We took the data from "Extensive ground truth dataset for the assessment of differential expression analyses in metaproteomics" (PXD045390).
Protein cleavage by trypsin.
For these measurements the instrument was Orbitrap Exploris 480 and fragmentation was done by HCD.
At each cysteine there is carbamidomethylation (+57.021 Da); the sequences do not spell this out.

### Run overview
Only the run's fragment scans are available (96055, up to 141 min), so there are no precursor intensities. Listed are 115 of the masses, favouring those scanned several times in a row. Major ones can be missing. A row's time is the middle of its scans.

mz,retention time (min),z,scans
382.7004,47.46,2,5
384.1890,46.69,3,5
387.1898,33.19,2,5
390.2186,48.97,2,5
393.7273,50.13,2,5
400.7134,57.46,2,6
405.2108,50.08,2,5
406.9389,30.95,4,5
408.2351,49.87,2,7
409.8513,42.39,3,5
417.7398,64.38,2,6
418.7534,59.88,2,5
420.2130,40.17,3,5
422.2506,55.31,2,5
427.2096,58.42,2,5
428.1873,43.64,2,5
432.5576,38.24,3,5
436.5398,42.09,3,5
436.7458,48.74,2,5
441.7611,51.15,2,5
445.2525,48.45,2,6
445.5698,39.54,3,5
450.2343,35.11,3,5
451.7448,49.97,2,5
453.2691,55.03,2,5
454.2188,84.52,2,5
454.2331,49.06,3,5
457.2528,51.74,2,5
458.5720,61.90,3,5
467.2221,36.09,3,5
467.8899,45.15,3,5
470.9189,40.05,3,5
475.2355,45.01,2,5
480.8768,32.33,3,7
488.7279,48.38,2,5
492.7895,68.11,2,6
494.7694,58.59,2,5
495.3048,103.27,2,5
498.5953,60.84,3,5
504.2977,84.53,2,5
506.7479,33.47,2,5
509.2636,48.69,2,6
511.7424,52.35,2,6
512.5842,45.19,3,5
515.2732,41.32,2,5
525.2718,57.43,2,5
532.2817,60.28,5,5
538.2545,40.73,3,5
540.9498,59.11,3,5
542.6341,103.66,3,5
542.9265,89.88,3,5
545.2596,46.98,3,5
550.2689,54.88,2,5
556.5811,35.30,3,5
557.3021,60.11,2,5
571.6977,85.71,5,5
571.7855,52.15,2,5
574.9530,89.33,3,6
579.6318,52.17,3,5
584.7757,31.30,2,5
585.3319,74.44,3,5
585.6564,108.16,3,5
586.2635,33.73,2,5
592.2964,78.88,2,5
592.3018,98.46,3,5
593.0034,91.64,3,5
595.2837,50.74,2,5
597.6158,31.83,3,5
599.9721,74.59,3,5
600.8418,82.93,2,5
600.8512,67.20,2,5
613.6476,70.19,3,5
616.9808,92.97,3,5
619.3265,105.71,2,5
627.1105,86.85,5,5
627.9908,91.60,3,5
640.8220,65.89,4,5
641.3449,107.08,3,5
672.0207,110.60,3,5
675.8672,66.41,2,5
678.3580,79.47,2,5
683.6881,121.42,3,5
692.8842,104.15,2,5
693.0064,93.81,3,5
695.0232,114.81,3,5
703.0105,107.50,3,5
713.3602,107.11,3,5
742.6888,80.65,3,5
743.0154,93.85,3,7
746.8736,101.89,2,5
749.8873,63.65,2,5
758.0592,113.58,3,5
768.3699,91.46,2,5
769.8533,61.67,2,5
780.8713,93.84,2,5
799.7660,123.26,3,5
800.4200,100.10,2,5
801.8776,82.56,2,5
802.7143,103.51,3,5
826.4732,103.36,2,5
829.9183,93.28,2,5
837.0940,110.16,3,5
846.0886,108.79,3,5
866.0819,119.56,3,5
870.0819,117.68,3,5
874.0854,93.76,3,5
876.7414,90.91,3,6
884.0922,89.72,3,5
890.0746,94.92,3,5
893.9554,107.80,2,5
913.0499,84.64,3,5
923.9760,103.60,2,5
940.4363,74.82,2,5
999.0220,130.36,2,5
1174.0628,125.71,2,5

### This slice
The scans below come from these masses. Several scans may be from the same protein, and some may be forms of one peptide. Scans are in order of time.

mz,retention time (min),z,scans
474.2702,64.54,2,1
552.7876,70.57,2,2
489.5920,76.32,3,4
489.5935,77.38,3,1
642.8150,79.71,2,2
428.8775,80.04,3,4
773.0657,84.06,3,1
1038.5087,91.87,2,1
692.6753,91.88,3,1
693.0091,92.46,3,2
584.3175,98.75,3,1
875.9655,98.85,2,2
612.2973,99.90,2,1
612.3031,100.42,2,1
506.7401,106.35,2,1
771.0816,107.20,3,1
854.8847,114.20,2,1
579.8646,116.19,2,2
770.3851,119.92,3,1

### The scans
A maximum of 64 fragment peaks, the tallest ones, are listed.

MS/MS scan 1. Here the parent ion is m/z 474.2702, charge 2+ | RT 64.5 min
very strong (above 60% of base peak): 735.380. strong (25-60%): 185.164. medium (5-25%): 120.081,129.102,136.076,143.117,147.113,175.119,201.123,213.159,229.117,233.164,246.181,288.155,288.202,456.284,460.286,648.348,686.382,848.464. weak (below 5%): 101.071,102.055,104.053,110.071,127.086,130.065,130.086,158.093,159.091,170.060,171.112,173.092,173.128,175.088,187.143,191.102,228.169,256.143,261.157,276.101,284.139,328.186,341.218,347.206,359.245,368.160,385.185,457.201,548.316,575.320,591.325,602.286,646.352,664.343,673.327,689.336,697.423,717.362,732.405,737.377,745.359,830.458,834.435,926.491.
Fragment matches:
104.053: Imm-M
158.093: y1-NH3
173.092: int(TA)
173.128: int(LS-CO)
175.119: y1
185.164: a2
201.123: int(LS)
213.159: b2
276.101: int(SGM)
347.206: y3
460.286: y4
591.325: y5
648.348: y6
735.380: y7
830.458: y8-H2O
848.464: y8
Assignment: VLSGMLTAR
Conf.: confident
Lower-ranked matches: n/a
Protein: Galactosyl transferase (pssJ, Q1MD41, Rhizobium johnstonii)

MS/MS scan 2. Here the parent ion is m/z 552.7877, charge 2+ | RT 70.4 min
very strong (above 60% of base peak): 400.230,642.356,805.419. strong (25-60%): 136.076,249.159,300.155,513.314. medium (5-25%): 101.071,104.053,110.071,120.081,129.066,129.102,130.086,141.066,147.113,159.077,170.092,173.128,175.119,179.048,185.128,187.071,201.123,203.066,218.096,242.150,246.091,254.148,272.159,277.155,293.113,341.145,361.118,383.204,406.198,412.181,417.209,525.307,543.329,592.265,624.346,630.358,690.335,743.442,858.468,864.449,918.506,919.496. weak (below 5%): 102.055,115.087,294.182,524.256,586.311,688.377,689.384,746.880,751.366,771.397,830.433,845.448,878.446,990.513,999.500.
Fragment matches:
101.071: Imm-Q
102.055: Imm-E
136.076: Imm-Y
159.077: a2
175.119: y1
187.071: b2
249.159: int(LY-CO)
272.159: a3
277.155: int(LY)
293.113: int(YE)
300.155: b3
383.204: y3-NH3
400.230: y3
406.198: int(LYE)
513.314: y4
592.265: b5
624.346: y5-H2O
642.356: y5
805.419: y6
918.506: y7
Assignment: ADLYELPQR
Conf.: confident
Lower-ranked matches: n/a
Protein: Galactosyl transferase (pssJ, Q1MD41, Rhizobium johnstonii)

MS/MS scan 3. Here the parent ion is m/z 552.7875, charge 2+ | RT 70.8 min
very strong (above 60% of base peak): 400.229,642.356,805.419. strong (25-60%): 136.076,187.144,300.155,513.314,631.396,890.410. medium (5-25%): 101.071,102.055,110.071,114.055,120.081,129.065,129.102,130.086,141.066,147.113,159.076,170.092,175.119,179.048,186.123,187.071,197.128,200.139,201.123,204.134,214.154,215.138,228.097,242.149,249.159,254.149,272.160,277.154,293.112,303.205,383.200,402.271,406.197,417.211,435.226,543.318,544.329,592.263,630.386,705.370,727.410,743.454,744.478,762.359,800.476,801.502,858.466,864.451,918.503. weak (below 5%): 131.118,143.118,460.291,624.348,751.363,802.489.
The same precursor as scan 2 and at about the same time. Shared peaks include scan 2's b3, b5, y1, y3, y4, y5, y6 and y7.
Fragment matches:
101.071: Imm-Q
102.055: Imm-E
136.076: Imm-Y
159.076: a2
175.119: y1
187.071: b2
249.159: int(LY-CO)
272.160: a3
277.154: int(LY)
293.112: int(YE)
300.155: b3
383.200: y3-NH3
400.229: y3
406.197: int(LYE)
513.314: y4
592.263: b5
624.348: y5-H2O
642.356: y5
805.419: y6
918.503: y7
Assignment: ADLYELPQR
Conf.: confident
Lower-ranked matches: n/a
Protein: Galactosyl transferase (pssJ, Q1MD41, Rhizobium johnstonii)

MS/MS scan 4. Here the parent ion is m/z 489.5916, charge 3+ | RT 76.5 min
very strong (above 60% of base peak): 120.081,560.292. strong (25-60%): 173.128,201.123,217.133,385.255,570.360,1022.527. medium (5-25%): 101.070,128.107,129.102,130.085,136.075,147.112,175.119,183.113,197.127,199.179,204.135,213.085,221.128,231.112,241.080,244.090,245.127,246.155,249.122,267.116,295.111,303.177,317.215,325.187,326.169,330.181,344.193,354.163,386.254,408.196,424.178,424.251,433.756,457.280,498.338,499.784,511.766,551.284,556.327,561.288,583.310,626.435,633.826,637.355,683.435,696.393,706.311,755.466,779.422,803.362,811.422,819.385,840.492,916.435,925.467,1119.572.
Fragment matches:
120.081: Imm-F
129.102: y1-H2O
130.085: y1-NH3
147.112: y1
173.128: a2
183.113: b2-H2O
201.123: b2
204.135: y2
217.133: int(FP-CO)
221.128: int(TF-CO)
231.112: int(TF-H2O)
245.127: int(FP)
249.122: int(TF)
317.215: y3
330.181: b3-H2O
511.766: y9++
551.284: y10-H2O++
560.292: y10++
583.310: y5
633.826: y11++
696.393: y6
706.311: int(PNDLHE)
811.422: y7
925.467: y8
1022.527: y9
1119.572: y10
Assignment: VTFPPNDLHELGK
Conf.: confident
Lower-ranked matches: n/a
Protein: Galactosyl transferase (pssJ, Q1MD41, Rhizobium johnstonii)

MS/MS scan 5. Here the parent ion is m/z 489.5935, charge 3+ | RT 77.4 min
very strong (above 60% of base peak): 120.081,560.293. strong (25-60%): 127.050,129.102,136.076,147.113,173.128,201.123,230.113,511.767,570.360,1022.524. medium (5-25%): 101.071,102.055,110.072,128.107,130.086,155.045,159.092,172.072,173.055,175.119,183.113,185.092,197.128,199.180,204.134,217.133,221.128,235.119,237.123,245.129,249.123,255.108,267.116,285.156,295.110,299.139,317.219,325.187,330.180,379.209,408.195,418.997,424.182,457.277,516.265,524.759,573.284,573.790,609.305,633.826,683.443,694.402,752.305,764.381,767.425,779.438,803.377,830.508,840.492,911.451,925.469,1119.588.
The same precursor as scan 4. Recurring here: scan 4's y2, y3, y8, y9, y9++, y10, y10++ and y11++.
Fragment matches:
102.055: Imm-E
110.072: Imm-H
120.081: Imm-F
129.102: y1-H2O
130.086: y1-NH3
147.113: y1
173.128: a2
183.113: b2-H2O
201.123: b2
204.134: y2
217.133: int(FP-CO)
221.128: int(TF-CO)
245.129: int(FP)
249.123: int(TF)
317.219: y3
330.180: b3-H2O
424.182: int(PPND)
511.767: y9++
560.293: y10++
633.826: y11++
925.469: y8
1022.524: y9
1119.588: y10
Assignment: VTFPPNDLHELGK
Conf.: confident
Lower-ranked matches: n/a
Protein: Galactosyl transferase (pssJ, Q1MD41, Rhizobium johnstonii)
Likely also present: GNGDETYAPHFTFHGFR, 4+, precursor 488.97. Ions: b2 172.072, y1 175.119, y3 379.209, y4 516.265, y6 764.381, y7 911.451

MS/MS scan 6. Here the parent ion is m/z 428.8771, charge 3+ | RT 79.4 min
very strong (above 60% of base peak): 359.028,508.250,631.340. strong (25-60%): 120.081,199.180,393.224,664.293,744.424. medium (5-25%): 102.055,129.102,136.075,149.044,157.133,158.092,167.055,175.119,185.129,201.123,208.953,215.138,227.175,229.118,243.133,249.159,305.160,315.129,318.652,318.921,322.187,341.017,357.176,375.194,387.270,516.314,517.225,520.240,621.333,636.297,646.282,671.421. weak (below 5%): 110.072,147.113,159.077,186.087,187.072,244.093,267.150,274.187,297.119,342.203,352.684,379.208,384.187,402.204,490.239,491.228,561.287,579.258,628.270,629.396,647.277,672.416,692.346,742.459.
Fragment matches:
102.055: Imm-E
120.081: Imm-F
158.092: y1-NH3
175.119: y1
305.160: y2-NH3
322.187: y2
384.187: b4-H2O
393.224: y3
490.239: y4-H2O
491.228: y4-NH3
508.250: y4
517.225: b5
520.240: int(KEDF)
621.333: y5
636.297: a6
646.282: b6-H2O
664.293: b6
Assignment: GSKEDFLDAFR
Conf.: confident
Lower-ranked matches: n/a
Protein: Galactosyl transferase (pssJ, Q1MD41, Rhizobium johnstonii)

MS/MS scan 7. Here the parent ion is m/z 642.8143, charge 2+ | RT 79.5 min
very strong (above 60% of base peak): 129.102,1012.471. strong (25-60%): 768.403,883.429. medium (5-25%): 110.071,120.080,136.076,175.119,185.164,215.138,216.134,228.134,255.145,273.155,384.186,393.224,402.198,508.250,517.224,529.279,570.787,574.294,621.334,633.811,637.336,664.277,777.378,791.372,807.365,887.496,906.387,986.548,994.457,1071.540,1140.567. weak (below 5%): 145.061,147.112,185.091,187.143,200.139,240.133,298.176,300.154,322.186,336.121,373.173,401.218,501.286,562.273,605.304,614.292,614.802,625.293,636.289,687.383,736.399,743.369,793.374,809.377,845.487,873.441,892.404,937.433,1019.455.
Same neutral mass as scan 6, in a different charge state and at about the same time. Recurring here: scan 6's b5, y1, y2, y3, y4 and y5.
Fragment matches:
120.080: Imm-F
145.061: b2
175.119: y1
216.134: int(SK)
255.145: b3-H2O
273.155: b3
300.154: int(LDA)
322.186: y2
373.173: int(KED)
384.186: b4-H2O
393.224: y3
402.198: b4
508.250: y4
517.224: b5
562.273: y9-NH3++
570.787: y9++
621.334: y5
633.811: prec-H2O++
768.403: y6
777.378: b7
883.429: y7
892.404: b8
994.457: y8-H2O
1012.471: y8
1140.567: y9
Assignment: GSKEDFLDAFR
Conf.: confident
Lower-ranked matches: n/a
Protein: Galactosyl transferase (pssJ, Q1MD41, Rhizobium johnstonii)

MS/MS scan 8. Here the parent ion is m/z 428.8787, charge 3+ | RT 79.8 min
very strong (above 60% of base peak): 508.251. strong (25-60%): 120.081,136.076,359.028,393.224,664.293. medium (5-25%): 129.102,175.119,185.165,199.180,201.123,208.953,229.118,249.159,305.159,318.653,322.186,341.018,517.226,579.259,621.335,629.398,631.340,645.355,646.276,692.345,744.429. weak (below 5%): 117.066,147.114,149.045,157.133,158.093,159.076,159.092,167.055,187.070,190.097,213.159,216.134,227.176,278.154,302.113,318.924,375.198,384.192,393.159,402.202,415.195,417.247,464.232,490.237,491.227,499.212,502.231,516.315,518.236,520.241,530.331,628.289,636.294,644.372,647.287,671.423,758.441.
Same neutral mass as scan 7, at another charge and at about the same time. The peaks in common include scan 7's b4, b5, y1, y2, y3, y4 and y5.
Fragment matches:
117.066: a2
120.081: Imm-F
158.093: y1-NH3
159.076: int(DA-CO)
175.119: y1
187.070: int(DA)
201.123: int(LD-CO)
216.134: int(SK)
229.118: int(LD)
305.159: y2-NH3
322.186: y2
393.224: y3
402.202: b4
490.237: y4-H2O
491.227: y4-NH3
499.212: b5-H2O
508.251: y4
517.226: b5
520.241: int(KEDF)
621.335: y5
636.294: a6
646.276: b6-H2O
664.293: b6
Assignment: GSKEDFLDAFR
Conf.: confident
Lower-ranked matches: n/a
Protein: Galactosyl transferase (pssJ, Q1MD41, Rhizobium johnstonii)

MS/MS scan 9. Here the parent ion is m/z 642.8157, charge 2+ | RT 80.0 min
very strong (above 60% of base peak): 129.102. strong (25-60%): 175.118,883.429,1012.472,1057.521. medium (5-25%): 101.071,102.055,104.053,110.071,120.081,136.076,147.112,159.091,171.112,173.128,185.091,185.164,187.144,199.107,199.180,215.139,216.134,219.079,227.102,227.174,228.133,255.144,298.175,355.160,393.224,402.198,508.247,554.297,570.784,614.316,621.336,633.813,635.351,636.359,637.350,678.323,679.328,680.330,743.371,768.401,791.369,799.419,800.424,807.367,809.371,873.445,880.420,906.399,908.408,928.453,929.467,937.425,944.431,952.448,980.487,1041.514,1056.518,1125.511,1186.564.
Same neutral mass as scan 8, in a different charge state and at about the same time. Shared peaks include that scan's b4, y1, y3, y4 and y5.
Fragment matches:
102.055: Imm-E
120.081: Imm-F
175.118: y1
255.144: b3-H2O
393.224: y3
402.198: b4
508.247: y4
570.784: y9++
621.336: y5
633.813: prec-H2O++
768.401: y6
883.429: y7
1012.472: y8
Assignment: GSKEDFLDAFR
Conf.: confident
Lower-ranked matches: n/a
Protein: Galactosyl transferase (pssJ, Q1MD41, Rhizobium johnstonii)

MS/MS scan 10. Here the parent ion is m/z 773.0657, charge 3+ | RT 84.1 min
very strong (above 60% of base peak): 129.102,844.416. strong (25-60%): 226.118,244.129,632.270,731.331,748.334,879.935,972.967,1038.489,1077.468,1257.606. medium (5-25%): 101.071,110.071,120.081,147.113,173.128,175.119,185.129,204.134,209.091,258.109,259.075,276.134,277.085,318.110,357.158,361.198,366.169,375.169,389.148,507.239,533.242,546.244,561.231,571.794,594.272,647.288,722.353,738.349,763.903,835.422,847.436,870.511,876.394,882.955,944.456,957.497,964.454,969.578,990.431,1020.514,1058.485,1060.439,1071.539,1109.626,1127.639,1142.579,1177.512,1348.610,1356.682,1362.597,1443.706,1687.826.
Fragment matches:
101.071: Imm-Q
175.119: y1
361.198: y2
533.242: y4
647.288: y5
748.334: y6
870.511: b8
876.394: y7
969.578: b9
990.431: y8
1060.439: y9-NH3
1077.468: y9
1109.626: b11-H2O
1127.639: b11
1348.610: y12
Assignment: LKANLTQTVASISNQTNGDWR
Conf.: confident
Lower-ranked matches: n/a
Protein: Galactosyl transferase (pssJ, Q1MD41, Rhizobium johnstonii)
Likely also present: DKMGEAPFSVDANLLHSSSEGK, 3+, precursor 773.70. Ions: y1 147.113, y2 204.134, b2 244.129, b3 375.169, y5 507.239, b5 561.231, y6 594.272, b6 632.270, y7 731.331, y8 844.416, y9 957.497, y10 1071.539, y11 1142.579, b11 1177.512, y12 1257.606, b13 1362.597, y14 1443.706, y16 1687.826

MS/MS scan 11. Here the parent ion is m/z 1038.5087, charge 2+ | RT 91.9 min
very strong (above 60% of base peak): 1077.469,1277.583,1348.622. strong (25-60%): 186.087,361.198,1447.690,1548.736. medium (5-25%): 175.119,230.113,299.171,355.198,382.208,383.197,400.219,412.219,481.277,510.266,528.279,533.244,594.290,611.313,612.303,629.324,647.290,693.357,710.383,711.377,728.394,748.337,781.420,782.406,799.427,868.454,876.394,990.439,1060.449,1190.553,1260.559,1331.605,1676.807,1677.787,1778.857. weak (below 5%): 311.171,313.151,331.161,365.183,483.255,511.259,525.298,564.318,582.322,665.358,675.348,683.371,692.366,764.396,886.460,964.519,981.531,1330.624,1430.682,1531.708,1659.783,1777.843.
Relative to scan 10, this peptide measures about 241.17 Da lighter. Shared peaks include scan 10's y2, y4, y5, y6, y7, y8, y9 and y12. Shifted by that mass: scan 10's b8 to 629.324 (b6 here), b9 to 728.394 (b7 here), b11 to 886.460 (b9 here).
Fragment matches:
175.119: y1
186.087: b2
230.113: int(TQ)
299.171: b3
313.151: int(TQT-H2O)
331.161: int(TQT)
361.198: y2
382.208: b4-H2O
400.219: b4
510.266: b5-H2O
528.279: b5
533.244: y4
611.313: b6-H2O
612.303: b6-NH3
629.324: b6
647.290: y5
710.383: b7-H2O
728.394: b7
748.337: y6
781.420: b8-H2O
782.406: b8-NH3
799.427: b8
868.454: b9-H2O
876.394: y7
886.460: b9
981.531: b10-H2O
990.439: y8
1060.449: y9-NH3
1077.469: y9
1190.553: y10
1260.559: y11-NH3
1277.583: y11
1331.605: y12-NH3
1348.622: y12
1447.690: y13
1531.708: y14-NH3
1548.736: y14
1659.783: y15-NH3
1676.807: y15
1777.843: y16
1778.857: y16 iso1
Assignment: ANLTQTVASISNQTNGDWR
Conf.: confident
Lower-ranked matches: n/a
Protein: Galactosyl transferase (pssJ, Q1MD41, Rhizobium johnstonii)

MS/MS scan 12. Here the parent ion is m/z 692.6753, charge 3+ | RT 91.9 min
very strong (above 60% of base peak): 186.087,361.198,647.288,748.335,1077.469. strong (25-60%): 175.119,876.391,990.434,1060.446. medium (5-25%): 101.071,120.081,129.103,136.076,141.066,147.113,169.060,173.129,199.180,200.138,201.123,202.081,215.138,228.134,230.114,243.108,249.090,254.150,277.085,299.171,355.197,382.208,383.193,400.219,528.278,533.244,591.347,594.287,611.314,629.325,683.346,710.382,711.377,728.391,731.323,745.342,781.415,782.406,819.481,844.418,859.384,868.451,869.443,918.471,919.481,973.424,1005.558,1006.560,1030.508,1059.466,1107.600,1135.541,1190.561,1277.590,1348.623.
The same neutral mass as scan 11, in a different charge state and at about the same time. Recurring here: scan 11's y5, y6, y7, y8, y9, y10, y11 and y12.
Fragment matches:
101.071: Imm-Q
169.060: b2-NH3
173.129: int(TV-CO)
175.119: y1
186.087: b2
200.138: int(NL-CO)
201.123: int(TV)
202.081: int(SN)
215.138: int(LT)
228.134: int(NL)
230.114: int(TQ)
243.108: int(NQ)
299.171: b3
361.198: y2
382.208: b4-H2O
383.193: b4-NH3
400.219: b4
528.278: b5
533.244: y4
611.314: b6-H2O
629.325: b6
647.288: y5
710.382: b7-H2O
728.391: b7
748.335: y6
781.415: b8-H2O
782.406: b8-NH3
868.451: b9-H2O
869.443: b9-NH3
876.391: y7
990.434: y8
1059.466: y9-H2O
1060.446: y9-NH3
1077.469: y9
1190.561: y10
1277.590: y11
1348.623: y12
Assignment: ANLTQTVASISNQTNGDWR
Conf.: confident
Lower-ranked matches: n/a
Protein: Galactosyl transferase (pssJ, Q1MD41, Rhizobium johnstonii)

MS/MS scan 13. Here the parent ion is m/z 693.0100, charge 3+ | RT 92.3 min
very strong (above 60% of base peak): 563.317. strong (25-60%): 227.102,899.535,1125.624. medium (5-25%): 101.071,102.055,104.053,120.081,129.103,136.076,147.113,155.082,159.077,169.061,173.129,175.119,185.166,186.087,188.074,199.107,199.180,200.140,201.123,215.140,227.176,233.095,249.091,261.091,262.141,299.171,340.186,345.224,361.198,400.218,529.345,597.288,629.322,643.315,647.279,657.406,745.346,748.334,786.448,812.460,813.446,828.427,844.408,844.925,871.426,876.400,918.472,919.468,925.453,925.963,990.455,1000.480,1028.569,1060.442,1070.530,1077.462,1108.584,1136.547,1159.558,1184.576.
Fragment matches:
101.071: Imm-Q
169.061: b2-NH3
175.119: y1
186.087: b2
299.171: b3
361.198: y2
400.218: b4
629.322: b6
647.279: y5
748.334: y6
876.400: y7
990.455: y8
1060.442: y9-NH3
1077.462: y9
Assignment: ANLTQTVASISNQTNGDWR picked at isotope +1
Conf.: confident
Lower-ranked matches: n/a
Protein: Galactosyl transferase (pssJ, Q1MD41, Rhizobium johnstonii)

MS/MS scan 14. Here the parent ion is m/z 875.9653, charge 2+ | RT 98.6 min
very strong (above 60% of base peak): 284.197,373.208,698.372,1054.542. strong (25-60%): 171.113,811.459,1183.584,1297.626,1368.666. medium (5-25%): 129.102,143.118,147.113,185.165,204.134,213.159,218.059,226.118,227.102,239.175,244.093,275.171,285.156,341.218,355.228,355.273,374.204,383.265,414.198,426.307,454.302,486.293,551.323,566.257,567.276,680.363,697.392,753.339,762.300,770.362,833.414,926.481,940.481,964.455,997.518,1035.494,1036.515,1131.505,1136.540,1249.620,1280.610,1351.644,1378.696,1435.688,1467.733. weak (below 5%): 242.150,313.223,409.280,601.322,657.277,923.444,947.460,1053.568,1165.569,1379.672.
Fragment matches:
129.102: y1-H2O
143.118: a2
147.113: y1
171.113: b2
185.165: int(IV-CO)
213.159: int(IV)
227.102: int(PE)
244.093: int(NE)
284.197: b3
285.156: int(VAN)
355.273: a4
373.208: y3
383.265: b4
414.198: int(VANE)
426.307: a5
454.302: b5
486.293: y4
551.323: b6-NH3
601.322: y5
680.363: b7-NH3
697.392: b7
698.372: y6
811.459: y7
923.444: b10-NH3
926.481: y8
940.481: b10
997.518: y9
1054.542: y10
1165.569: y11-H2O
1183.584: y11
1280.610: y12-NH3
1297.626: y12
1351.644: y13-NH3
1368.666: y13
1467.733: y14
Assignment: GIIVANEGADLPDLPEK
Conf.: confident
Lower-ranked matches: n/a
Protein: Galactosyl transferase (pssJ, Q1MD41, Rhizobium johnstonii)
Likely also present: GCVGELTAMGSWEVAGK, 2+, precursor 876.41. Ions: y2 204.134, b2 218.059, y3 275.171, y8 833.414, y9 964.455, y10 1035.494, y11 1136.540, y12 1249.620, y14 1435.688

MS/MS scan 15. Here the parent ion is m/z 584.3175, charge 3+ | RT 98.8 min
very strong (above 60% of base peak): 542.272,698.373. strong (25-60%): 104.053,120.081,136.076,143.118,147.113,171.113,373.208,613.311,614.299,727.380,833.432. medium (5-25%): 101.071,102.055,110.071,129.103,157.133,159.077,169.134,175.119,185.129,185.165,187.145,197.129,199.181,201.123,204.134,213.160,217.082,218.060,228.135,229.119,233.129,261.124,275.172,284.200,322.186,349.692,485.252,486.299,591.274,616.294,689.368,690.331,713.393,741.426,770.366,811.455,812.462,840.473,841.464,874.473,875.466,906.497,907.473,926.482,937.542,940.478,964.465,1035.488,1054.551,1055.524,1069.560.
Same neutral mass as scan 14, at another charge and at about the same time. The peaks in common include scan 14's b10, y1, y3, y4, y6, y7, y8 and y10.
Fragment matches:
102.055: Imm-E
129.103: y1-H2O
143.118: a2
147.113: y1
171.113: b2
284.200: b3
349.692: y6++
373.208: y3
486.299: y4
698.373: y6
811.455: y7
926.482: y8
940.478: b10
1054.551: y10
Assignment: GIIVANEGADLPDLPEK
Conf.: fairly confident
Lower-ranked matches: n/a
Protein: Galactosyl transferase (pssJ, Q1MD41, Rhizobium johnstonii)

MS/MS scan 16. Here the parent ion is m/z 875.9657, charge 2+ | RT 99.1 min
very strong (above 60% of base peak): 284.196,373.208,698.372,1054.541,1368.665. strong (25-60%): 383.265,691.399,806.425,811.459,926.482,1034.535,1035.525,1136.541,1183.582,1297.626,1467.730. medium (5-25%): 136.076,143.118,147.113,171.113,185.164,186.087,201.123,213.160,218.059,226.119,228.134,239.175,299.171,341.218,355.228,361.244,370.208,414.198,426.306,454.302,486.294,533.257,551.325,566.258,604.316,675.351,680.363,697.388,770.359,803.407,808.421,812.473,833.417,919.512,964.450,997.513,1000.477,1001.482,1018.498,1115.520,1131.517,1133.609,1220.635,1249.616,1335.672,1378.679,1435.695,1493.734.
The same precursor as scan 14 and at about the same time. The peaks in common include that scan's y7, y8, y9, y10, y11, y12, y13 and y14.
Fragment matches:
143.118: a2
147.113: y1
171.113: b2
185.164: int(IV-CO)
186.087: int(AN)
213.160: int(IV)
284.196: b3
373.208: y3
383.265: b4
414.198: int(VANE)
426.306: a5
454.302: b5
486.294: y4
680.363: b7-NH3
697.388: b7
698.372: y6
808.421: b9-NH3
811.459: y7
926.482: y8
997.513: y9
1054.541: y10
1183.582: y11
1297.626: y12
1368.665: y13
1467.730: y14
Assignment: GIIVANEGADLPDLPEK
Conf.: confident
Lower-ranked matches: n/a
Protein: Galactosyl transferase (pssJ, Q1MD41, Rhizobium johnstonii)
Likely also present: LNAAYAAQGGTISADSVDIDGTTATLK, 3+, precursor 875.44. Ions: b2 228.134, b3 299.171, y3 361.244, b4 370.208, y7 691.399, b8 803.407, y8 806.425, y9 919.512, b11 1018.498, y10 1034.535, y11 1133.609, y12 1220.635, y15 1493.734

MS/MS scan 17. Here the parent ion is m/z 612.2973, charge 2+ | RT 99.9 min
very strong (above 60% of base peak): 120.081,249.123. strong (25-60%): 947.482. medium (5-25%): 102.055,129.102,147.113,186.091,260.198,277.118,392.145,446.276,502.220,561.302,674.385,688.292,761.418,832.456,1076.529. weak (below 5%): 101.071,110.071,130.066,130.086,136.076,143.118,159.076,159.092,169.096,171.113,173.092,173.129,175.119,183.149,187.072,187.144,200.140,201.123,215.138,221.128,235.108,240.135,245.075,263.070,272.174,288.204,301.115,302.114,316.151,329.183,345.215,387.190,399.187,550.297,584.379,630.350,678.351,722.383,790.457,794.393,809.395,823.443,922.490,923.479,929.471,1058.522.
Fragment matches:
102.055: Imm-E
120.081: Imm-F
129.102: y1-H2O
130.086: y1-NH3
147.113: y1
159.076: int(AS)
159.092: Imm-W
173.129: int(SL-CO)
187.072: int(DA)
201.123: int(SL)
245.075: int(ED)
249.123: a2
260.198: y2
277.118: b2
302.114: int(DW)
316.151: int(SLD)
329.183: y5-NH3++
387.190: int(DASL)
392.145: b3
446.276: y3
561.302: y4
674.385: y5
761.418: y6
832.456: y7
929.471: y8-H2O
947.482: y8
1058.522: y9-H2O
1076.529: y9
Assignment: FEDASLDWIK
Conf.: confident
Lower-ranked matches: n/a
Protein: Galactosyl transferase (pssJ, Q1MD41, Rhizobium johnstonii)

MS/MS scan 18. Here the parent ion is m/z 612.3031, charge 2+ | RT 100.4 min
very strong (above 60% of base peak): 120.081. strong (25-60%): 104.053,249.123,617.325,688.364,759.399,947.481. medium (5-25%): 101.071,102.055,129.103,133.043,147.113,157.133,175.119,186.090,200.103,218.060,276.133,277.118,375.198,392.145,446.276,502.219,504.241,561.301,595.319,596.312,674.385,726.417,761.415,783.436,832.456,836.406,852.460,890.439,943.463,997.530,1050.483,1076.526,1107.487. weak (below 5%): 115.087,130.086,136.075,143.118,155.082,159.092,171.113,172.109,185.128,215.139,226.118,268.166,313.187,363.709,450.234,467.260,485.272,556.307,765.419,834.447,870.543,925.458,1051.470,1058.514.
The same precursor as scan 17. Shared peaks include scan 17's y1, y3, y4, y5, y6, y7, y8 and y9.
Fragment matches:
102.055: Imm-E
120.081: Imm-F
129.103: y1-H2O
130.086: y1-NH3
147.113: y1
159.092: Imm-W
249.123: a2
277.118: b2
392.145: b3
446.276: y3
561.301: y4
674.385: y5
761.415: y6
832.456: y7
947.481: y8
1058.514: y9-H2O
1076.526: y9
Assignment: FEDASLDWIK
Conf.: confident
Lower-ranked matches: n/a
Protein: Galactosyl transferase (pssJ, Q1MD41, Rhizobium johnstonii)
Likely also present: QAITAAGLGCMAALEAER, 3+, precursor 611.64. Ions: y1 175.119, b2 200.103, b3 313.187, y3 375.198, b5 485.272, y4 504.241, b6 556.307, y5 617.325, y6 688.364, b8 726.417, y7 759.399, b9 783.436, y8 890.439, b10 943.463, y10 1107.487

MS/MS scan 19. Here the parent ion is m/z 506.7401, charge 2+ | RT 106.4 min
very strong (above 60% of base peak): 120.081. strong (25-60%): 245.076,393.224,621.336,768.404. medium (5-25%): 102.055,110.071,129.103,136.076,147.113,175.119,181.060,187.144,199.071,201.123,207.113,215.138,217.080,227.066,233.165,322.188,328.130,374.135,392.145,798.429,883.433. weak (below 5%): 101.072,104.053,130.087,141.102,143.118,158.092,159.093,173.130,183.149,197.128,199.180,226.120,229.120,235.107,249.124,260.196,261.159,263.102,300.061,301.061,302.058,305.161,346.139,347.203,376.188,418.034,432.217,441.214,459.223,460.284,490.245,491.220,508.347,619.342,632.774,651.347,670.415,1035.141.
Compared with scan 6, this peptide measures about 272.14 Da lighter. Shared peaks include scan 6's y1, y2, y3 and y5. Moved by the same mass: scan 6's b5 to 245.076 (b2 here), b6 to 392.145 (b3 here).
Fragment matches:
102.055: a1
120.081: Imm-F
158.092: y1-NH3
175.119: y1
201.123: int(LD-CO)
217.080: a2
227.066: b2-H2O
229.120: int(LD)
233.165: int(FL-CO)
235.107: int(DF-CO)
245.076: b2
261.159: int(FL)
263.102: int(DF)
305.161: y2-NH3
322.188: y2
374.135: b3-H2O
376.188: int(DFL)
392.145: b3
393.224: y3
490.245: y4-H2O
491.220: y4-NH3
621.336: y5
768.404: y6
883.433: y7
Assignment: EDFLDAFR
Conf.: fairly confident
Lower-ranked matches: n/a
Protein: Galactosyl transferase (pssJ, Q1MD41, Rhizobium johnstonii)

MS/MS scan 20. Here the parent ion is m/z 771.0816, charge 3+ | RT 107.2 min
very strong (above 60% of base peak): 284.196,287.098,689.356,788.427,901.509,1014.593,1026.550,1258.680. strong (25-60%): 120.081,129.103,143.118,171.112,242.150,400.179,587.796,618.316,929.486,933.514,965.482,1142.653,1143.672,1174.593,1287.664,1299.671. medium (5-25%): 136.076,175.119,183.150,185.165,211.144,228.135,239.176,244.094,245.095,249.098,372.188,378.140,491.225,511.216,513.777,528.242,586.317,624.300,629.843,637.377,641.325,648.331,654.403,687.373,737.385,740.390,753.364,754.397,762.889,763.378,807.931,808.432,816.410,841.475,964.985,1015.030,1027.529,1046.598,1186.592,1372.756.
Compared with scan 15, this peptide measures about 560.29 Da heavier. Shared peaks include scan 15's b2 and b3. Moved by the same mass, divided by the ion's charge: that scan's y3 to 933.514 (y8 here), y4 to 1046.598 (y9 here), y6 to 1258.680 (y11 here), y6++ to 629.843 (y11++ here).
Fragment matches:
120.081: Imm-F
143.118: a2
171.112: b2
175.119: y1
244.094: int(GAD)
284.196: b3
629.843: y11++
737.385: b8-NH3
754.397: b8
807.931: y15++
808.432: b9-NH3
933.514: y8
964.985: y18++
965.482: y18++ iso1
1046.598: y9
1258.680: y11
Assignment: GIIVANEGADLPDLPEKFSAVR
Conf.: fairly confident
Lower-ranked matches: n/a
Protein: Galactosyl transferase (pssJ, Q1MD41, Rhizobium johnstonii)

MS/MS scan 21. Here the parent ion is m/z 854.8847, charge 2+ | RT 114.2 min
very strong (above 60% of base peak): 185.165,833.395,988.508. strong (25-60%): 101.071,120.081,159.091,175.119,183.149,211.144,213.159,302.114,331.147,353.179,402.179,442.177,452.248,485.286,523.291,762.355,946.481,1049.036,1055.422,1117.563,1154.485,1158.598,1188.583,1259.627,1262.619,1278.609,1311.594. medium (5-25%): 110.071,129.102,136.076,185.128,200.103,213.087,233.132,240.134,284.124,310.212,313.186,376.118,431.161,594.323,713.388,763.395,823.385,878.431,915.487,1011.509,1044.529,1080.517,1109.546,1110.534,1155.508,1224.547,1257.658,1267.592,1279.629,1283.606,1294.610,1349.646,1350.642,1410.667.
Fragment matches:
120.081: Imm-F
175.119: y1
442.177: b3
1055.422: y9
1154.485: y10
1267.592: y11
Assignment: FFM(ox)IVDDDDFVSSR
Conf.: fairly confident
Lower-ranked matches: n/a
Protein: Galactosyl transferase (pssJ, Q1MD41, Rhizobium johnstonii)

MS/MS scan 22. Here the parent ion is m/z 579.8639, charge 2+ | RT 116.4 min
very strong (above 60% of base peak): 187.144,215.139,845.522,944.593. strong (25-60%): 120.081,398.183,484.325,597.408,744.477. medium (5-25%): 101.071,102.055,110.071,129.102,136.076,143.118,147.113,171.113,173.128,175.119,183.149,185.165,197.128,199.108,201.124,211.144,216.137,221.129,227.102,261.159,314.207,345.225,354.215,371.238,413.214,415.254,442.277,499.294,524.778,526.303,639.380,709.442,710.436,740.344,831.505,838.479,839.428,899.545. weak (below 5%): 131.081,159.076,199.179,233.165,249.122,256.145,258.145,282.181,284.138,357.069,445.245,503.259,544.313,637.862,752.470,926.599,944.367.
Fragment matches:
120.081: Imm-F
173.128: int(VT-CO)
175.119: y1
183.149: int(IP-CO)
187.144: a2
197.128: b2-H2O
201.124: int(VT)
211.144: int(IP)
215.139: b2
221.129: int(TF-CO)
233.165: int(FI-CO)
249.122: int(TF)
261.159: int(FI)
314.207: b3
354.215: y3-NH3
371.238: y3
415.254: b4
484.325: y4
544.313: b5-H2O
597.408: y5
744.477: y6
845.522: y7
944.593: y8
Assignment: TLVTFIIPVR
Conf.: confident
Lower-ranked matches: n/a
Protein: Galactosyl transferase (pssJ, Q1MD41, Rhizobium johnstonii)

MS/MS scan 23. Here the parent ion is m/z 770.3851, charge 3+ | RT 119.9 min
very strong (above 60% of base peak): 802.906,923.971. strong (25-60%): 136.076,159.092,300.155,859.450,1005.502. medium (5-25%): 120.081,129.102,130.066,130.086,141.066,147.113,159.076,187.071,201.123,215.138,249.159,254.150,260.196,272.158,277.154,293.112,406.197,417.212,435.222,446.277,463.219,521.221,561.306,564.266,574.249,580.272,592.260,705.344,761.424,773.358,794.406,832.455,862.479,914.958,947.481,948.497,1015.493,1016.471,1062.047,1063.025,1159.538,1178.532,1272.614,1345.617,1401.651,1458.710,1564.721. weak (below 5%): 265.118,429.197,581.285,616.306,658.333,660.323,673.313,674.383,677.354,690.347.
Against scan 18, this peptide measures about 1085.54 Da heavier. Recurring here: scan 18's y1, y3, y4, y5, y6, y7 and y8.
Fragment matches:
120.081: Imm-F
129.102: y1-H2O
130.086: y1-NH3
136.076: Imm-Y
147.113: y1
159.076: a2
159.092: Imm-W
187.071: b2
201.123: int(SL)
249.159: int(LY-CO)
260.196: y2
265.118: int(YE-CO)
272.158: a3
277.154: int(LY)
293.112: int(YE)
300.155: b3
406.197: int(LYE)
435.222: a4
446.277: y3
463.219: b4
521.221: int(DLYE)
561.306: y4
564.266: a5
574.249: b5-H2O
592.260: b5
658.333: int(PQRFE)
674.383: y5
677.354: a6
690.347: y11++
705.344: b6
761.424: y6
773.358: int(PQRFED)
802.906: y13++
832.455: y7
859.450: y14++
914.958: y15-H2O++
923.971: y15++
947.481: y8
1005.502: y16++
1016.471: b17-H2O++
1062.047: y17++
Assignment: ADLYELPQRFEDASLDWIK
Conf.: confident
Lower-ranked matches: n/a
Protein: Galactosyl transferase (pssJ, Q1MD41, Rhizobium johnstonii)

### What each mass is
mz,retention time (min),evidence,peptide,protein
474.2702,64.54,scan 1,VLSGMLTAR,pssJ
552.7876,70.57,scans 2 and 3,ADLYELPQR,pssJ
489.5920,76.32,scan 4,VTFPPNDLHELGK,pssJ
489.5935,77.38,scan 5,VTFPPNDLHELGK,pssJ
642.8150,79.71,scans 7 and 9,GSKEDFLDAFR,pssJ
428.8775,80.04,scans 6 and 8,GSKEDFLDAFR,pssJ
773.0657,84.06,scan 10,LKANLTQTVASISNQTNGDWR,pssJ
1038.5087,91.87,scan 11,ANLTQTVASISNQTNGDWR,pssJ
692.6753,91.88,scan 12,ANLTQTVASISNQTNGDWR,pssJ
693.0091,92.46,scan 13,ANLTQTVASISNQTNGDWR picked at isotope +1,pssJ
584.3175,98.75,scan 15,GIIVANEGADLPDLPEK,pssJ
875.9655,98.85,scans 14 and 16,GIIVANEGADLPDLPEK,pssJ
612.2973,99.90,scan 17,FEDASLDWIK,pssJ
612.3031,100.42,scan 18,FEDASLDWIK,pssJ
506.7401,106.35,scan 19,EDFLDAFR,pssJ
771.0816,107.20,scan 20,GIIVANEGADLPDLPEKFSAVR,pssJ
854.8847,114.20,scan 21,FFM(ox)IVDDDDFVSSR,pssJ
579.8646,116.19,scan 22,TLVTFIIPVR,pssJ
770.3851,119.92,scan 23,ADLYELPQRFEDASLDWIK,pssJ

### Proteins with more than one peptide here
- Scans 1, 2, 3, 4, 5, 6, 7, 8, 9, 10, 11, 12, 13, 14, 15, 16, 17, 18, 19, 20, 21, 22 and 23: 13 peptides of Galactosyl transferase (pssJ, Q1MD41, Rhizobium johnstonii). These scans cover residues 2-11, 22-88, 95-103, 107-120 and 167-185 of its 273 residues.